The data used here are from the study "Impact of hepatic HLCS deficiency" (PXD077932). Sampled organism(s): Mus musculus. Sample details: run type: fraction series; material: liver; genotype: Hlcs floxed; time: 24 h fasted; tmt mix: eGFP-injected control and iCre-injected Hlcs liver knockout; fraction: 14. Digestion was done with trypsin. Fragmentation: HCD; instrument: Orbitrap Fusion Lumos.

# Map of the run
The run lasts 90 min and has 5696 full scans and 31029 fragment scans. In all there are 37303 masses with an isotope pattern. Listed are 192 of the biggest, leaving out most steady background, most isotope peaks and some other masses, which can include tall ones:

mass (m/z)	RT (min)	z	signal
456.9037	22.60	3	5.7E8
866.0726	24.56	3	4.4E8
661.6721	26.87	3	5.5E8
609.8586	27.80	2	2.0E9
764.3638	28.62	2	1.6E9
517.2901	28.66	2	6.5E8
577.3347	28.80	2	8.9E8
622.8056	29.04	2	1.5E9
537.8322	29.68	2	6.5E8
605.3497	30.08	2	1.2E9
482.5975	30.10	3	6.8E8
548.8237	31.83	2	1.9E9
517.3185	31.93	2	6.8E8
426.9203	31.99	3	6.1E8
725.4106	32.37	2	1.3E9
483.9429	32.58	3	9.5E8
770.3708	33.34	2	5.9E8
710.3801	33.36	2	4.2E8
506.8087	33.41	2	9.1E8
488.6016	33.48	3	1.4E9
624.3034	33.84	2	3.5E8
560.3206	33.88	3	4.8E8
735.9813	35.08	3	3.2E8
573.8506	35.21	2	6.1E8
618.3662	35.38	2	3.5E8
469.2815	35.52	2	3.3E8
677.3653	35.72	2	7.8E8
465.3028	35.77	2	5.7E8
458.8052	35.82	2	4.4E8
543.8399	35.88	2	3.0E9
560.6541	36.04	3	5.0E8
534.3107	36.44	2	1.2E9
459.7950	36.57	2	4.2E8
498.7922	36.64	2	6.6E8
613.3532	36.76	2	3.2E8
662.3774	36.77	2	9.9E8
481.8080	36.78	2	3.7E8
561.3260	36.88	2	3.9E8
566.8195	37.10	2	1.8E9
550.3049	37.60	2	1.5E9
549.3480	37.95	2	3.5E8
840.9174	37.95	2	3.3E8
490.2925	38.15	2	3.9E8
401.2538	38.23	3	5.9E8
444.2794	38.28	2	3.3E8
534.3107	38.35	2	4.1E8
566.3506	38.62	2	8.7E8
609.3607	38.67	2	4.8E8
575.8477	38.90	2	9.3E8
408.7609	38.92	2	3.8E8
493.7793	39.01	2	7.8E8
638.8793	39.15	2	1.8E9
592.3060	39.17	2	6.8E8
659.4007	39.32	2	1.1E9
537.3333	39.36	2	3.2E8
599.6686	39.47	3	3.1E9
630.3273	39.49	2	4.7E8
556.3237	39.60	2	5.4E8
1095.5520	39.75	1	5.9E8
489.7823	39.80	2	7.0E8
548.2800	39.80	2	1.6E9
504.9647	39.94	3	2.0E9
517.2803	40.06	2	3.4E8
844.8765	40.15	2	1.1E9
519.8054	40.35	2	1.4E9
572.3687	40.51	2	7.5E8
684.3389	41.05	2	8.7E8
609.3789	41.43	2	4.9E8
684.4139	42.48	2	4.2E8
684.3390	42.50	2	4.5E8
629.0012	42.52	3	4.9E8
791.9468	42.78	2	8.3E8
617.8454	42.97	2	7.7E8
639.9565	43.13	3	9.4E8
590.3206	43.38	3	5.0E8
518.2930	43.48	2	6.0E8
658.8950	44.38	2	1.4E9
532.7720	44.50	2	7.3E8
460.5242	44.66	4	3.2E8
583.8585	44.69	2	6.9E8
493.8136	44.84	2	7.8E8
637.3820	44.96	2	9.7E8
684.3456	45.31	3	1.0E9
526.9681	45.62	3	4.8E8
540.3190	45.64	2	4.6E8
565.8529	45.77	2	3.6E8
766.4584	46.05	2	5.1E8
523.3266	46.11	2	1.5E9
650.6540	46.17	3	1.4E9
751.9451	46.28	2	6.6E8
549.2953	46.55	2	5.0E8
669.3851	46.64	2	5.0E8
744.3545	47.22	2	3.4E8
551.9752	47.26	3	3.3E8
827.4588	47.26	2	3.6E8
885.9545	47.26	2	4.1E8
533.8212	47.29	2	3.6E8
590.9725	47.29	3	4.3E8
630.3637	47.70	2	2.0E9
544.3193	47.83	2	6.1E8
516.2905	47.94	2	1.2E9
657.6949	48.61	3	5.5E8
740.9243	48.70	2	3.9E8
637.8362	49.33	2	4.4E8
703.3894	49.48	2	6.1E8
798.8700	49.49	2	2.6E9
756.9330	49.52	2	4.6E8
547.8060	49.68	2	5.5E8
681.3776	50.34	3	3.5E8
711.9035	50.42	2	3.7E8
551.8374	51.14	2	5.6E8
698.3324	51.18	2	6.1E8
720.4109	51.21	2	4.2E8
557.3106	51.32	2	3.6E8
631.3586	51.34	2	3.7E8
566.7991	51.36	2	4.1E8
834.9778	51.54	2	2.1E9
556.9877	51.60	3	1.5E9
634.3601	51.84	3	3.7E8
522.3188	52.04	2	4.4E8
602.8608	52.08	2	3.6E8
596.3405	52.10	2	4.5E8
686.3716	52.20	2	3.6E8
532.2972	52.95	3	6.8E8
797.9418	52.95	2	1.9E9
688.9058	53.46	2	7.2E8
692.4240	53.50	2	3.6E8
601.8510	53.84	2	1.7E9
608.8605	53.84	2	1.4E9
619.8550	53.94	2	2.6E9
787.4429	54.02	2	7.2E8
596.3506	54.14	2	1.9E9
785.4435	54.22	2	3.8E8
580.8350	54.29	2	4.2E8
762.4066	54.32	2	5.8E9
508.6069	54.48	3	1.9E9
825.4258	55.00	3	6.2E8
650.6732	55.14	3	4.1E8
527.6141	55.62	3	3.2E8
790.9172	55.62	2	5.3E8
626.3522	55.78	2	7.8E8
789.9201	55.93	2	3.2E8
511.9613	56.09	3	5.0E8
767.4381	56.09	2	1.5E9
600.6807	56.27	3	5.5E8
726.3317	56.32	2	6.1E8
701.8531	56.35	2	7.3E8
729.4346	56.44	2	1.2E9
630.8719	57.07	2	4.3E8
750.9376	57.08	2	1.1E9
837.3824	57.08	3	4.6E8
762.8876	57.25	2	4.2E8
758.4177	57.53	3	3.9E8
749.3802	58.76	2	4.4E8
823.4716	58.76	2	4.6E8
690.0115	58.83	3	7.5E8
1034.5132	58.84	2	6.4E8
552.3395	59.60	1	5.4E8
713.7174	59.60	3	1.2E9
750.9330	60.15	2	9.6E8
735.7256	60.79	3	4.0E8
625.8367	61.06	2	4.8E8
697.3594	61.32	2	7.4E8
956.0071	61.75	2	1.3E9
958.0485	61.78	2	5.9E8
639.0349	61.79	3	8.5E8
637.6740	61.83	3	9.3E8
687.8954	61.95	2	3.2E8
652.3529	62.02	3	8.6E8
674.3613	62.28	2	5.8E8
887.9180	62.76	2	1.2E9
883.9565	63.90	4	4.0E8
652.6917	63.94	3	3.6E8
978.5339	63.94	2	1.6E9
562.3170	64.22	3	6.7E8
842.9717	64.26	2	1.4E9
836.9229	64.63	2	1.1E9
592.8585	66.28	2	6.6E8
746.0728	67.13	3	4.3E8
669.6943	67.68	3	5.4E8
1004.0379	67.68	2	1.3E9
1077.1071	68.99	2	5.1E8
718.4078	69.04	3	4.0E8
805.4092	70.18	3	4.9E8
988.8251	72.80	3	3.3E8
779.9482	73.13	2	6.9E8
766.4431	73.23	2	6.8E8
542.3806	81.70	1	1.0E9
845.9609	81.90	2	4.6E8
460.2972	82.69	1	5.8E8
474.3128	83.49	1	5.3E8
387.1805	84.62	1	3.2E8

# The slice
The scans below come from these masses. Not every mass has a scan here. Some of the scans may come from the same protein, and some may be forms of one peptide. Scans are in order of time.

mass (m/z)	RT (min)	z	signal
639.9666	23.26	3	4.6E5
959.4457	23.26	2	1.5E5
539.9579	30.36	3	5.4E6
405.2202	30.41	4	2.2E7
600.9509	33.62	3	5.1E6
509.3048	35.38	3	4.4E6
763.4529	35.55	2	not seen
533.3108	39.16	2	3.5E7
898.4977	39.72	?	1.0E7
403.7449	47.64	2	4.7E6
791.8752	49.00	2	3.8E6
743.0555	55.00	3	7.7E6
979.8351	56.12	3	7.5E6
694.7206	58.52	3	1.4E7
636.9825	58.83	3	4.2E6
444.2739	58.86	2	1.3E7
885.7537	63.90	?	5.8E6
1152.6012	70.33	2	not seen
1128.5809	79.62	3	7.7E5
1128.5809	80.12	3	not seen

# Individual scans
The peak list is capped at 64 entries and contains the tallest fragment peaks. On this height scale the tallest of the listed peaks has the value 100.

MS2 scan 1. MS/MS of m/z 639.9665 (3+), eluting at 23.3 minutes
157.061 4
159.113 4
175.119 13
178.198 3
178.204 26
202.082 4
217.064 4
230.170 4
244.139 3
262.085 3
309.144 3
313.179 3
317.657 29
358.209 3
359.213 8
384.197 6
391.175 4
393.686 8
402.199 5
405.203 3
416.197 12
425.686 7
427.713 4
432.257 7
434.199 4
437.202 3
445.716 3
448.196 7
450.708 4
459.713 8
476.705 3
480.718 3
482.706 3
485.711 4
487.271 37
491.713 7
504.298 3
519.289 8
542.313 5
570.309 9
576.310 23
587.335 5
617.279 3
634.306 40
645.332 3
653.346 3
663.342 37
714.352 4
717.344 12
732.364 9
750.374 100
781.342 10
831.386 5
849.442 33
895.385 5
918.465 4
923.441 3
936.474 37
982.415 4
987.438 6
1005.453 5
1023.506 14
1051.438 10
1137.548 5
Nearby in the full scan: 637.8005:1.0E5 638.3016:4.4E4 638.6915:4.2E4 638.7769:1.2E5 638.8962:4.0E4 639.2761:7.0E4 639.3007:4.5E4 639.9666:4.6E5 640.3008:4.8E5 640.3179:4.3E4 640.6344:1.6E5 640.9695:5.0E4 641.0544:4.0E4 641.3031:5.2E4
Candidate sequences:
#1 (tmt)-EQM(ox)M(ox)NSSVSSGSGSLR, probability 99%
Marked peaks: y8 (750.374), b3 (634.306), b2 (487.271), y7 (663.342), y10 (936.474), y9 (849.442), y6 (576.310), y11 (1023.506), y1 (175.119), b4-CH4SO (717.344), b7-H2O (1051.438), b4 (781.342), y8-H2O (732.364), b3-CH4SO (570.309), y5 (519.289), b1 (359.213), y4 (432.257), b7-CH4SO (1005.453), b5-CH4SO (831.386), y12 (1137.548), b5 (895.385), cleaved tag (230.170), y10-H2O (918.465), internal NS (202.082), b6 (982.415), internal M(ox)N (262.085), b3-NH3 (617.279), y7-H2O (645.332), y3-NH3 (358.209)

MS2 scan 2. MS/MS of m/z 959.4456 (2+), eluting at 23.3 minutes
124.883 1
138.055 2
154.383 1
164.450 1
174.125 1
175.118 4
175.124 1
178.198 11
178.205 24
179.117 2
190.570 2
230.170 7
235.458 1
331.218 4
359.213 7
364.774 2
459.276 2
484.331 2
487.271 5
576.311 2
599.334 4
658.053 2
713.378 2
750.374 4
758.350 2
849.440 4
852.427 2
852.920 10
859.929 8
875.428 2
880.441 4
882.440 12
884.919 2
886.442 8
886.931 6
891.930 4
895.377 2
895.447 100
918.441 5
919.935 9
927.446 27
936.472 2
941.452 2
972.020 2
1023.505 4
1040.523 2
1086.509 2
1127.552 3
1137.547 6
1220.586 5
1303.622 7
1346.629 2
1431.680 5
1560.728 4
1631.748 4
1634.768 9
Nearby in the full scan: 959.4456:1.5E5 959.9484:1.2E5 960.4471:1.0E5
The same neutral mass as scan 1, at another charge and at about the same time. The peaks in common include that scan's b5, y1, y6, y8, y9, y10, y11 and y12.
Candidate sequences:
#1 (tmt)-EQM(ox)M(ox)NSSVSSGSGSLR, probability 90%
Marked peaks: p-CH4SO++ (927.446), cleaved tag (230.170), b1 (359.213), y12 (1137.547), y13-CH4SO (1220.586), b2 (487.271), y8 (750.374), a1 (331.218), y9 (849.440), y1 (175.118), y11 (1023.505), y6 (576.311), y10 (936.472), a2 (459.276), b5 (895.377)

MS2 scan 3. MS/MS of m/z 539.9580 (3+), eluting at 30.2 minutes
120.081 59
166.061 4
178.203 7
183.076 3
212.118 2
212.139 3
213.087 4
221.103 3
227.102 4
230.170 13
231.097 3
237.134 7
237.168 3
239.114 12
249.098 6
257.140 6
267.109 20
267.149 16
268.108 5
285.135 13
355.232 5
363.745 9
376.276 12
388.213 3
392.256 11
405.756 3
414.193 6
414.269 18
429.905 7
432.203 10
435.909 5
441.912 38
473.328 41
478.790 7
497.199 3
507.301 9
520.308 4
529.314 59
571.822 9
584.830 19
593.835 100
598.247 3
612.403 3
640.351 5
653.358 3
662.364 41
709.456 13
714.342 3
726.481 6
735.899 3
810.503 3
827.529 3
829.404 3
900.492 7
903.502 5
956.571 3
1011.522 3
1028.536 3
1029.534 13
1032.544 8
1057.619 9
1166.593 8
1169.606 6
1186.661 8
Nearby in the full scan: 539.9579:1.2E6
Candidate sequences:
#1 FFHETETPRPK(tmt), probability 99%
Marked peaks: y8++ (593.835), y7++ (529.314), immonium F (120.081), y9++ (662.364), y2 (473.328), y9+++ (441.912), internal HE (267.109), y8-H2O++ (584.830), y5++ (414.269), a2 (267.149), internal FH (285.135), y4-NH3 (709.456), cleaved tag (230.170), internal HE-CO (239.114), y1 (376.276), b3 (432.203), y4++ (363.745), y7 (1057.619), y8 (1186.661), y6++ (478.790), internal HE-H2O (249.098), y4 (726.481), internal FH-CO (257.140), b3-H2O (414.193), y4-NH3++ (355.232), y7-H2O++ (520.308), internal ET-H2O (213.087), y5-NH3++ (405.756), y5 (827.529), y3-NH3 (612.403), y6 (956.571), internal ET (231.097), y10++ (735.899), internal HETE (497.199), y9-H2O++ (653.358), y2++ (237.168), y5-NH3 (810.503)

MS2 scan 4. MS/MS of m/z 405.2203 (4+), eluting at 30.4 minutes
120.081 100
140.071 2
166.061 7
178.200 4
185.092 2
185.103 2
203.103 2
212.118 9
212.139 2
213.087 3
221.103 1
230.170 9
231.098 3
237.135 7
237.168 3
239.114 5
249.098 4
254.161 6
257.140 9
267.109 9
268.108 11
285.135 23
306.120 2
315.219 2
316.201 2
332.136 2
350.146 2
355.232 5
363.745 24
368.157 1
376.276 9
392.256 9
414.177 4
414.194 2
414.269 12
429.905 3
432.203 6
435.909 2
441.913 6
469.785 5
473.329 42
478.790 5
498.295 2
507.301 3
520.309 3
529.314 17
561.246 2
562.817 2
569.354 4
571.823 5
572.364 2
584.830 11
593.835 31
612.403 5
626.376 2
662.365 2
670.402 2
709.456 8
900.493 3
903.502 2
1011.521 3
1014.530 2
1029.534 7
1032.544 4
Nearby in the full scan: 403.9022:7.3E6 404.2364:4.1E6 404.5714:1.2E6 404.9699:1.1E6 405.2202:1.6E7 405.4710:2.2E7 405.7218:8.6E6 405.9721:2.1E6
The same neutral mass as scan 3, at another charge and at about the same time. The peaks in common include that scan's y2++, y4++, y5++, y6++, y7++, y8++, y9++ and y9+++.
Candidate sequences:
#1 FFHETETPRPK(tmt), probability 99%
Marked peaks: immonium F (120.081), y2 (473.329), y8++ (593.835), y4++ (363.745), internal FH (285.135), y7++ (529.314), y5++ (414.269), y8-H2O++ (584.830), cleaved tag (230.170), internal HE (267.109), internal FH-CO (257.140), y1 (376.276), y4-NH3 (709.456), y9+++ (441.913), b3 (432.203), internal PR (254.161), y6++ (478.790), y6-H2O++ (469.785), y4-NH3++ (355.232), internal HE-CO (239.114), y3-NH3 (612.403), internal FHE (414.177), internal HE-H2O (249.098), internal ET (231.098), internal ET-H2O (213.087), y7-H2O++ (520.309), y2++ (237.168), b3-H2O (414.194), b4 (561.246), internal ET-CO (203.103), internal HET-H2O (350.146), y3++ (315.219), y9++ (662.365), internal HET (368.157)

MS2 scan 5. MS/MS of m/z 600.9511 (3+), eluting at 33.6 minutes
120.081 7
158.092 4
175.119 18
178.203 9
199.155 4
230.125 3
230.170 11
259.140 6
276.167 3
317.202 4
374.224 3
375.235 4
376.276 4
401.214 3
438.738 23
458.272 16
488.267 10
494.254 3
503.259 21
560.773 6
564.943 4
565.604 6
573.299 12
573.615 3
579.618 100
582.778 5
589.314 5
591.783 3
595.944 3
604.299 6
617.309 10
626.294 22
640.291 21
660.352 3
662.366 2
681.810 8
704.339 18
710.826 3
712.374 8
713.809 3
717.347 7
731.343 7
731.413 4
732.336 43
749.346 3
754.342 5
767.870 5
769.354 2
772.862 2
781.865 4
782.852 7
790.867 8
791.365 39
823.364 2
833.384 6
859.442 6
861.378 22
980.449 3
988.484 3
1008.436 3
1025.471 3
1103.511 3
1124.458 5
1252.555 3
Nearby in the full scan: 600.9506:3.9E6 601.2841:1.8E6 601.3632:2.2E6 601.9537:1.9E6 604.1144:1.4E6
Candidate sequences:
#1 (tmt)-SGNEDEFRDM(ox)VTR, probability 99%
Marked peaks: p-CH4SO+++ (579.618), b5 (732.336), b6 (861.378), b9++ (640.291), a5 (704.339), y1 (175.119), y4-CH4SO (458.272), y5-CH4SO (573.299), cleaved tag (230.170), b3 (488.267), b4 (617.309), immonium F (120.081), a6 (833.384), y2-NH3 (259.140), b11-H2O++ (754.342), b8++ (582.778), a4 (589.314), y1-NH3 (158.092), y3 (375.235), b1 (317.202), y2 (276.167), b10++ (713.809), b2 (374.224)

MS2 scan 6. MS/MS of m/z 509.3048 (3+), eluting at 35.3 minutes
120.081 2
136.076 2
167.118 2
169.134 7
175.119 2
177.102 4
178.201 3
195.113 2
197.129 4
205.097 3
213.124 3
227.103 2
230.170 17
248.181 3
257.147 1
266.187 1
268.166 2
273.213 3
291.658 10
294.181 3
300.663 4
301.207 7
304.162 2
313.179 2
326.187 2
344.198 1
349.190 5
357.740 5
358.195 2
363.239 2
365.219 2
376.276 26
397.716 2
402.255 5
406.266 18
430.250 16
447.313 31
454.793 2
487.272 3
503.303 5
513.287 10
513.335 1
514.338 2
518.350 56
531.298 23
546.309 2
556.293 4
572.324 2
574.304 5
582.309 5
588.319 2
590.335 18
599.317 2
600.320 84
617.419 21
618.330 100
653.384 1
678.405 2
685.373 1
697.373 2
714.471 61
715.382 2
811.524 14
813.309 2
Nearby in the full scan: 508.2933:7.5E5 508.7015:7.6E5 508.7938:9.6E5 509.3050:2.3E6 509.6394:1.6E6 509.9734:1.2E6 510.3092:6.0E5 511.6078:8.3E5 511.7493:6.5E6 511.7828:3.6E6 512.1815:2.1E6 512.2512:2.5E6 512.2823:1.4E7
Candidate sequences:
#1 (tmt)-AETSPPPVAAK(tmt), probability 99%
Marked peaks: b4 (618.330), b4-H2O (600.320), y5 (714.471), y3 (518.350), y2 (447.313), y1 (376.276), b3 (531.298), y4 (617.419), a4 (590.335), y6++ (406.266), cleaved tag (230.170), b2 (430.250), y6 (811.524), b3-H2O (513.287), b1 (301.207), internal PV-CO (169.134), p-H2O+++ (503.303), y5++ (357.740), a2 (402.255), internal PV (197.129), a1 (273.213), internal PPV (294.181), internal PVA (268.166), b5-H2O (697.373), internal PP (195.113), internal PP-CO (167.118), internal PPVA (365.219), y7++ (454.793), b5 (715.382)

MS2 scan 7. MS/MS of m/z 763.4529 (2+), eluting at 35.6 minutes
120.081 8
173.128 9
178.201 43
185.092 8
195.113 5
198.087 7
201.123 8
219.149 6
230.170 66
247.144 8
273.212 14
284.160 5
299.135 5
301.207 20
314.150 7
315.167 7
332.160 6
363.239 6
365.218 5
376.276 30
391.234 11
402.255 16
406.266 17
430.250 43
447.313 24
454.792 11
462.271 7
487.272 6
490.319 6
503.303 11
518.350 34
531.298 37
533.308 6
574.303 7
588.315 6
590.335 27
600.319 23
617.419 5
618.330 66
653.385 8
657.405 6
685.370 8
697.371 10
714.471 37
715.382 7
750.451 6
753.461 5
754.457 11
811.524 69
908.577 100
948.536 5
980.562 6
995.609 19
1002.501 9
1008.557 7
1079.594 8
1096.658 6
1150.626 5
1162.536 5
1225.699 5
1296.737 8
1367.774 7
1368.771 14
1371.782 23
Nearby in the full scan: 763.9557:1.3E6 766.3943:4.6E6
The same neutral mass as scan 6, in a different charge state and at about the same time. The peaks in common include that scan's y1, y2, y3, y4, y5, y6, y6++ and y7++.
Candidate sequences:
#1 (tmt)-AETSPPPVAAK(tmt), probability 99%
Marked peaks: y7 (908.577), y6 (811.524), b4 (618.330), cleaved tag (230.170), b2 (430.250), b3 (531.298), y5 (714.471), y3 (518.350), y1 (376.276), a4 (590.335), y2 (447.313), b4-H2O (600.319), b1 (301.207), y8 (995.609), y6++ (406.266), a2 (402.255), a1 (273.212), y7++ (454.792), internal PPPV (391.234), a3 (503.303), b5-H2O (697.371), b9 (1079.594), internal SP (185.092), b5 (715.382), b8 (1008.557), internal PPPVA (462.271), a8 (980.562), y9 (1096.658), internal PPPVAA (533.308), b10 (1150.626), internal PP (195.113), y4 (617.419), y10 (1225.699), internal PPVA (365.218)

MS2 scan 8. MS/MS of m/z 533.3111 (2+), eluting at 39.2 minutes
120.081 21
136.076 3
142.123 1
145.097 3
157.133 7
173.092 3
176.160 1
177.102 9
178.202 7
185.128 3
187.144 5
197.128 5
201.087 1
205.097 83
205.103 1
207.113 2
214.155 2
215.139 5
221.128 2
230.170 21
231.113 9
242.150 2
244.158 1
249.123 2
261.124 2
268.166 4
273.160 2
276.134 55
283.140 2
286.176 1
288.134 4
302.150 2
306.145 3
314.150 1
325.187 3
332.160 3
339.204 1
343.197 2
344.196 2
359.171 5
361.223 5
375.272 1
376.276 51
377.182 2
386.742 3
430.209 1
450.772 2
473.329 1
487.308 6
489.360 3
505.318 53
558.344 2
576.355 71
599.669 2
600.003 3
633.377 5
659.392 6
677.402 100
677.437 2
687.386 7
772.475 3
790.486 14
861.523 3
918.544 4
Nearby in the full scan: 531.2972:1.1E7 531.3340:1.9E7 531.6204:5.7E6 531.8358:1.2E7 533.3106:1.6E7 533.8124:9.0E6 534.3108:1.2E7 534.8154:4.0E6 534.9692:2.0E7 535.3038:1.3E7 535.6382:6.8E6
Candidate sequences:
#1 FGALTAEK(tmt), probability 99%
Marked peaks: y4 (677.402), b2 (205.097), y3 (576.355), b3 (276.134), y2 (505.318), y1 (376.276), immonium F (120.081), cleaved tag (230.170), y5 (790.486), a2 (177.102), internal AL-CO (157.133), y2-H2O (487.308), y4-H2O (659.392), internal LT-CO (187.144), internal LT (215.139), internal LT-H2O (197.128), y7 (918.544), internal ALT-H2O (268.166), internal TA-CO (145.097), y5-H2O (772.475), internal TA (173.092), y6 (861.523), y5-H2O++ (386.742), internal AL (185.128), internal GAL (242.150), y7-H2O++ (450.772), y3-H2O (558.344), internal GALT (343.197), internal ALT (286.176), internal AE (201.087), y4++ (339.204)

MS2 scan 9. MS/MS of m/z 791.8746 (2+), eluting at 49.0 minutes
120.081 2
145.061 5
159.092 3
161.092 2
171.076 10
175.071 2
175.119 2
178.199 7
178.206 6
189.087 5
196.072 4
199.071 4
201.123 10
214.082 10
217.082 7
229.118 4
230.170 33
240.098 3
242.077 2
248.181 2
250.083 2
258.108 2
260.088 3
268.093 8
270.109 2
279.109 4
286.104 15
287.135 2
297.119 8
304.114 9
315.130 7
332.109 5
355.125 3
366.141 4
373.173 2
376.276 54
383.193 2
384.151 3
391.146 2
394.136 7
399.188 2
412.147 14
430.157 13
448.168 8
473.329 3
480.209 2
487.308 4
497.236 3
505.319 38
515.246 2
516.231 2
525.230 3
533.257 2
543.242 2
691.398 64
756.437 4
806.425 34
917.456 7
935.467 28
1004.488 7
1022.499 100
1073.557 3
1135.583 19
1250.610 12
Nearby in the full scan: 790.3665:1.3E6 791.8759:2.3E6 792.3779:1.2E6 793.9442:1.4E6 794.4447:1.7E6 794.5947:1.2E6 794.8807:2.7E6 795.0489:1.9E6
Candidate sequences:
#1 GSSTDISEDWEK(tmt), probability 99%
Marked peaks: y6 (1022.499), y3 (691.398), y1 (376.276), y2 (505.319), y4 (806.425), cleaved tag (230.170), y5 (935.467), y7 (1135.583), internal STD-H2O (286.104), b5-H2O (430.157), y8 (1250.610), internal IS (201.123), b3-H2O (214.082), internal ST-H2O (171.076), internal STD (304.114), b5 (448.168), y6-H2O (1004.488), internal TD (217.082), y5-H2O (917.456), b4-H2O (315.130), internal SED (332.109), b2 (145.061), internal ST (189.087), internal DI (229.118), y2-H2O (487.308), internal TD-H2O (199.071), immonium W (159.092), b6-H2O (543.242), internal SSTD (391.146), internal SS (175.071), internal ST-CO (161.092)

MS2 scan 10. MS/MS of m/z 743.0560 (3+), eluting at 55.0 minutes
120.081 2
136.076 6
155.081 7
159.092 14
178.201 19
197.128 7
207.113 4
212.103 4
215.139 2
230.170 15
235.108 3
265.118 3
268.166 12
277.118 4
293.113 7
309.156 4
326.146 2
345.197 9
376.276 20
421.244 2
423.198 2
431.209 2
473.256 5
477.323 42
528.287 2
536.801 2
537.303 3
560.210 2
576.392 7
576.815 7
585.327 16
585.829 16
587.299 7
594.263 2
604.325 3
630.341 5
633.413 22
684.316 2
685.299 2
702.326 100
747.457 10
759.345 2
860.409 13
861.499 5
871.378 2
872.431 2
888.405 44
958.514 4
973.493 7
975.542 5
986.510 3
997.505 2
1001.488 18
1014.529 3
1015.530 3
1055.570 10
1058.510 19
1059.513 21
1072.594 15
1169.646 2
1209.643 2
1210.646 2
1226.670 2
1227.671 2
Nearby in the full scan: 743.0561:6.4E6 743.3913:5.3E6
Candidate sequences:
#1 (tmt)-DQNDWIGPPNNNGVTK(tmt), probability 99%
Marked peaks: b4 (702.326), b5 (888.405), y2 (477.323), y4 (633.413), b7 13C (1059.513), y1 (376.276), b7 (1058.510), b6 (1001.488), y9++ (585.327), y9++ 13C (585.829), cleaved tag (230.170), y8 (1072.594), immonium W (159.092), a5 (860.409), internal IGP (268.166), y5 (747.457), y8-NH3 (1055.570), b1 (345.197), a6 (973.493), y3 (576.392), y9-NH3++ (576.815), b3 (587.299), internal GP (155.081), y6 (861.499), b2 (473.256), y7 (975.542), internal PPN (309.156), internal PN (212.103), y7-NH3 (958.514), y8++ 13C (537.303), y10 13C (1227.671), y9 (1169.646), y10 (1226.670), y8++ (536.801), y10-NH3 13C (1210.646), internal PPNNNG (594.263), b4-NH3 (685.299), y10-NH3 (1209.643), b5-NH3 (871.378), y8-NH3++ (528.287), internal PPNN (423.198), b4-H2O (684.316), internal PNN (326.146)

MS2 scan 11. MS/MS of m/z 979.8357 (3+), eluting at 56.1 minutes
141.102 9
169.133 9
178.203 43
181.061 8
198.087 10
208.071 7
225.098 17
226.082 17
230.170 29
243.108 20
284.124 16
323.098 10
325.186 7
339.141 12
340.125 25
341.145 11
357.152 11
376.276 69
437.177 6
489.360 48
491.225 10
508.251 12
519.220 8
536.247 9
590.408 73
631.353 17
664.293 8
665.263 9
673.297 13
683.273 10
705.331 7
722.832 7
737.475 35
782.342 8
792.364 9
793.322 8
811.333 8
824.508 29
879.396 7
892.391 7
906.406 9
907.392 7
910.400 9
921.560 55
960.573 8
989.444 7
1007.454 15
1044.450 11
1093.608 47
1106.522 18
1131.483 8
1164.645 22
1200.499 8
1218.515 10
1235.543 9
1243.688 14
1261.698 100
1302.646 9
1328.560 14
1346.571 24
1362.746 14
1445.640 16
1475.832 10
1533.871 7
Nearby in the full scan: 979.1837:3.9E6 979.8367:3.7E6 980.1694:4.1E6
Candidate sequences:
#1 QNNPVQNEHSSQVLTPADGPSFTLK(tmt), probability 99%
Marked peaks: y10 (1261.698), y3 (590.408), y1 (376.276), y6 (921.560), y2 (489.360), y8 (1093.608), y4 (737.475), cleaved tag (230.170), y5 (824.508), b3-NH3 (340.125), b12-NH3 (1346.571), y9 (1164.645), b2 (243.108), b2-H2O (225.098), b2-NH3 (226.082), y10++ (631.353), internal PAD (284.124), b13-NH3 (1445.640), y11 (1362.746), y10-H2O (1243.688), b12-H2O++ (673.297), b3-H2O (339.141), b3 (357.152), internal PADG (341.145), b9-NH3 (1044.450), y12 (1475.832), b11-NH3 (1218.515), b8-H2O (906.406), b11 (1235.543), b5-NH3 (536.247), y7-H2O (960.573), b10-NH3 (1131.483), internal PVQ (325.186), internal PVQNEH (705.331), b8-NH3 (907.392), b13-H2O++ (722.832), b4-NH3 (437.177)

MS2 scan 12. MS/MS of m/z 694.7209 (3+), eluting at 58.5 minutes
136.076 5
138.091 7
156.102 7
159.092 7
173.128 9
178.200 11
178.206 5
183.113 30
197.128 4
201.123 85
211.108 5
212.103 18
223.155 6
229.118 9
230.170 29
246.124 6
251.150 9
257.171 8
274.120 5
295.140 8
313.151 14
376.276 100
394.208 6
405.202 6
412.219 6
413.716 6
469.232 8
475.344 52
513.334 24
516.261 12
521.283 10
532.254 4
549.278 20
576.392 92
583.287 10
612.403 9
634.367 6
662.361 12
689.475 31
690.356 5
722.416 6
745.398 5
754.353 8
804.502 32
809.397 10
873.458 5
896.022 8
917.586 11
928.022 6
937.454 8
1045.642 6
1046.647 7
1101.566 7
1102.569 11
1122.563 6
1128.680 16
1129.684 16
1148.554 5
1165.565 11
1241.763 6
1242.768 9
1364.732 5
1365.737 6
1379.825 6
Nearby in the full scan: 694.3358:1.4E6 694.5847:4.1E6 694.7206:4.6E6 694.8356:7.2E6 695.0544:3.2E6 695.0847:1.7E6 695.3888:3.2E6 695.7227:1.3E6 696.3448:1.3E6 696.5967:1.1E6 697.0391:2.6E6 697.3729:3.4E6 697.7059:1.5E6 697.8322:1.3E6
Candidate sequences:
#1 EVPNTVHLM(ox)QLDITVK(tmt), probability 95%
Marked peaks: y1 (376.276), y3 (576.392), a2 (201.123), y2 (475.344), y5 (804.502), y4 (689.475), cleaved tag (230.170), internal PNTVH (549.278), internal PN (212.103), y8-CH4SO 13C (1129.684), y8-CH4SO (1128.680), internal PNT (313.151), internal PNTVHL (662.361), b10 (1165.565), y6 (917.586), b10++ (583.287), b2 (229.118), internal HL (251.150), y9-CH4SO 13C (1242.768), internal PNT-H2O (295.140), b10-CH4SO (1101.566), y7 13C (1046.647), internal VPNT (412.219), y9-CH4SO (1241.763), internal HL-CO (223.155), y7 (1045.642), b2-H2O (211.108), internal VP (197.128)

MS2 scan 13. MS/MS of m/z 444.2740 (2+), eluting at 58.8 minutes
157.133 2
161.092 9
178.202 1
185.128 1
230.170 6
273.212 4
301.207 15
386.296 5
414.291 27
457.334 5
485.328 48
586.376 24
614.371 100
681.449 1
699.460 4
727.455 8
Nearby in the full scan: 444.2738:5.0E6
Candidate sequences:
#1 (tmt)-ALAELAA, probability 95%
Marked peaks: b4 (614.371), b3 (485.328), b2 (414.291), a4 (586.376), b1 (301.207), y2 (161.092), b5 (727.455), cleaved tag (230.170), a2 (386.296), a3 (457.334), a1 (273.212), a5 (699.460), internal LA-CO (157.133), internal LA (185.128)

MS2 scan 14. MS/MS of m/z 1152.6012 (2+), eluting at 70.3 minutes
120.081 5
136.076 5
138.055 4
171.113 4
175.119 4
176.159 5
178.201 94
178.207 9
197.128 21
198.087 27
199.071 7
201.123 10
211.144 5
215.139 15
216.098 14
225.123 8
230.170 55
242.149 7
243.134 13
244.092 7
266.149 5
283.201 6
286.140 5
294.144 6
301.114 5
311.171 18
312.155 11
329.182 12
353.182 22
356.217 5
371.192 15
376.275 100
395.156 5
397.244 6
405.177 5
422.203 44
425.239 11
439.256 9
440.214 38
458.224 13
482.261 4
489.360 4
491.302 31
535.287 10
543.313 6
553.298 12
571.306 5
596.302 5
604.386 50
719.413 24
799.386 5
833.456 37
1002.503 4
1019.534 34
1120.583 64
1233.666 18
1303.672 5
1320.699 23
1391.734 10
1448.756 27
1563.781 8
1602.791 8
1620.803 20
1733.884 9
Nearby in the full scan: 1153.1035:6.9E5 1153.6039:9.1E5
Candidate sequences:
#1 EIQSLLGDGASITWNDLDK(tmt), probability 99%
Marked peaks: y1 (376.275), y7 (1120.583), cleaved tag (230.170), y3 (604.386), b4-H2O (440.214), y5 (833.456), y6 (1019.534), y2 (491.302), internal QS-H2O (198.087), y11 (1448.756), y4 (719.413), y9 (1320.699), b3-H2O (353.182), y13 (1620.803), internal IQS-H2O (311.171), y8 (1233.666), b3 (371.192), a2 (215.139), internal QS (216.098), b2 (243.134), b4 (458.224), b5-H2O (553.298), internal IQS (329.182), y10 (1391.734), internal SL (201.123), y14 (1733.884), y12 (1563.781), y13-H2O (1602.791), b2-H2O (225.123), internal IQ (242.149), internal DGA (244.092), a5 (543.313), internal LGD (286.140), b5 (571.306), y9-NH3 (1303.672), internal GDGA (301.114), internal LG (171.113), y6-NH3 (1002.503)

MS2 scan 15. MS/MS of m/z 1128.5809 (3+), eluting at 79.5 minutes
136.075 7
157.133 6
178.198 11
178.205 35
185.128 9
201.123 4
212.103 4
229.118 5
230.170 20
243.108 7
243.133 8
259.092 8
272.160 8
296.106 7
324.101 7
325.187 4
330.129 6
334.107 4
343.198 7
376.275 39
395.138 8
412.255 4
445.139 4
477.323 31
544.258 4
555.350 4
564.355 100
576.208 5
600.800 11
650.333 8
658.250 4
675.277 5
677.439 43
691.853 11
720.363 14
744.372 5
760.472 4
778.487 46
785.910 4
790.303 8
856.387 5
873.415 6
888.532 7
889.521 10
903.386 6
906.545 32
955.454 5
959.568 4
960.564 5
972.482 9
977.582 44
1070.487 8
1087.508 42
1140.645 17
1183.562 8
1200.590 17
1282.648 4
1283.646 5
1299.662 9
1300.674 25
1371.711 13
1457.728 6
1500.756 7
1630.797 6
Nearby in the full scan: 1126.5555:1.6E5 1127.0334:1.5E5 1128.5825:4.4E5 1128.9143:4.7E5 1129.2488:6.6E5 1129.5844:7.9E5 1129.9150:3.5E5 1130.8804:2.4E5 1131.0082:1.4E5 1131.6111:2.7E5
Candidate sequences:
#1 LAINQGM(ox)EVDLVTGLAIEEAC(cam)YAQTISTK(tmt), probability 99%
Marked peaks: y3 (564.355), y5 (778.487), y7 (977.582), y4 (677.439), b10 (1087.508), y1 (376.275), y6 (906.545), y2 (477.323), y9 (1300.674), cleaved tag (230.170), y8 (1140.645), b11 (1200.590), y10 (1371.711), y6-NH3 (889.521), b12 (1299.662), b9 (972.482), b2 (185.128), b11-NH3 (1183.562), internal EE (259.092), internal AC(cam)Y (395.138), internal IE (243.133), internal TGL (272.160), b10-NH3 (1070.487), internal C(cam)Y-CO (296.106), y11 (1500.756), internal QTI (343.198), internal C(cam)Y (324.101), y6-H2O (888.532), immonium Y (136.075), internal NQ (243.108), b14 (1457.728), a2 (157.133), b8 (873.415), internal EEA (330.129), y9-NH3 (1283.646), y7-NH3 (960.564), b9-NH3 (955.454), internal EV (229.118), b7 (744.372), b8-NH3 (856.387), internal GM(ox)E (334.107), b4 (412.255), y5-H2O (760.472), y7-H2O (959.568), internal VT (201.123), internal QTI-H2O (325.187)

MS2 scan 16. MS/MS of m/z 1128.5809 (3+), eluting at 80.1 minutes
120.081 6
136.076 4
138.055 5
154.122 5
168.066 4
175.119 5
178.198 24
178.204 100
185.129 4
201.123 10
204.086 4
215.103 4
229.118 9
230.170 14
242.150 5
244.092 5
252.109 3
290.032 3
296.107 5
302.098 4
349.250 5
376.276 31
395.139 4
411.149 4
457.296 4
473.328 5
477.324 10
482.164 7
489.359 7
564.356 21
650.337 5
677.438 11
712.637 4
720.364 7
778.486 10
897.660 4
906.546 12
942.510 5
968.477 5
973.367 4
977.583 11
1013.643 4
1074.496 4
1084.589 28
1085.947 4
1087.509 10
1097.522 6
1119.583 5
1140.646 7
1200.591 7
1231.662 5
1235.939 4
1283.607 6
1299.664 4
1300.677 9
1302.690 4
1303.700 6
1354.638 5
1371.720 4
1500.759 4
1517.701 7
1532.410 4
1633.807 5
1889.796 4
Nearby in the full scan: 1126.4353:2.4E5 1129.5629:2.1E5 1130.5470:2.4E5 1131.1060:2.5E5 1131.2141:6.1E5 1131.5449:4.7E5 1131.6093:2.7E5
Same precursor as scan 15. Shared peaks include scan 15's y4, y5, y6, y7, y8, y9, y10 and y11.
Candidate sequences:
#1 LAINQGM(ox)EVDLVTGLAIEEAC(cam)YAQTISTK(tmt), probability 99%
Marked peaks: y1 (376.276), y3 (564.356), cleaved tag (230.170), y6 (906.546), y7 (977.583), y4 (677.438), y5 (778.486), y2 (477.324), b10 (1087.509), y9 (1300.677), b11 (1200.591), y8 (1140.646), internal GLA (242.150), immonium Y (136.076), y10 (1371.720), internal AC(cam)Y (395.139), b2 (185.129), b12 (1299.664), y11 (1500.759)

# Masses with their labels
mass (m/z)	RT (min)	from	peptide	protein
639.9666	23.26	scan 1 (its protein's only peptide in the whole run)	(tmt)-EQM(ox)M(ox)NSSVSSGSGSLR	Dlg1 (or a close relative) (rests on one peptide)
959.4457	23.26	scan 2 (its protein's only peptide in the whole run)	(tmt)-EQM(ox)M(ox)NSSVSSGSGSLR	Dlg1 (or a close relative) (rests on one peptide)
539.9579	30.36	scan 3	FFHETETPRPK(tmt)	Ndufa6
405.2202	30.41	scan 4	FFHETETPRPK(tmt)	Ndufa6
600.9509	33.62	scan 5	(tmt)-SGNEDEFRDM(ox)VTR	Amy2a5
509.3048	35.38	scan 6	(tmt)-AETSPPPVAAK(tmt)	Cobll1
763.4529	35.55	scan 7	(tmt)-AETSPPPVAAK(tmt)	Cobll1
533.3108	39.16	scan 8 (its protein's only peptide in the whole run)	FGALTAEK(tmt)	Lypla2 (rests on one peptide)
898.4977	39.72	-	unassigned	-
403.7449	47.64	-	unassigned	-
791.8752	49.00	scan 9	GSSTDISEDWEK(tmt)	Bsdc1
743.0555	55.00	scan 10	(tmt)-DQNDWIGPPNNNGVTK(tmt)	Amy2a5
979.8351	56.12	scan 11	QNNPVQNEHSSQVLTPADGPSFTLK(tmt)	Cobll1
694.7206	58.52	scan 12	EVPNTVHLM(ox)QLDITVK(tmt)	Ndufa6
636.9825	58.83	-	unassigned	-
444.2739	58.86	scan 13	(tmt)-ALAELAA	Gsn
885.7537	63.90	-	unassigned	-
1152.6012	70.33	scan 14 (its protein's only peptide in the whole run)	EIQSLLGDGASITWNDLDK(tmt)	Cyp4a12b (rests on one peptide)
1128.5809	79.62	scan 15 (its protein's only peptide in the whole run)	LAINQGM(ox)EVDLVTGLAIEEAC(cam)YAQTISTK(tmt)	Auh (rests on one peptide)
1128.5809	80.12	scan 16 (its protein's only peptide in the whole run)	LAINQGM(ox)EVDLVTGLAIEEAC(cam)YAQTISTK(tmt)	Auh (rests on one peptide)

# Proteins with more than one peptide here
- Scans 3, 4 and 12: 2 peptides of NADH dehydrogenase [ubiquinone] 1 alpha subcomplex subunit 6 (Ndufa6, Q9CQZ5). These scans cover residues 45-60 and 109-119 of its 131 residues.
- Scans 5 and 10: 2 peptides of Pancreatic alpha-amylase 2a5 (Amy2a5, P00688). These scans cover residues 88-100 and 365-380 of its 508 residues.
- Scans 6, 7 and 11: 2 peptides of Cordon-bleu protein-like 1 (Cobll1, Q3UMF0). These scans cover residues 1089-1099 and 1187-1211 of its 1273 residues.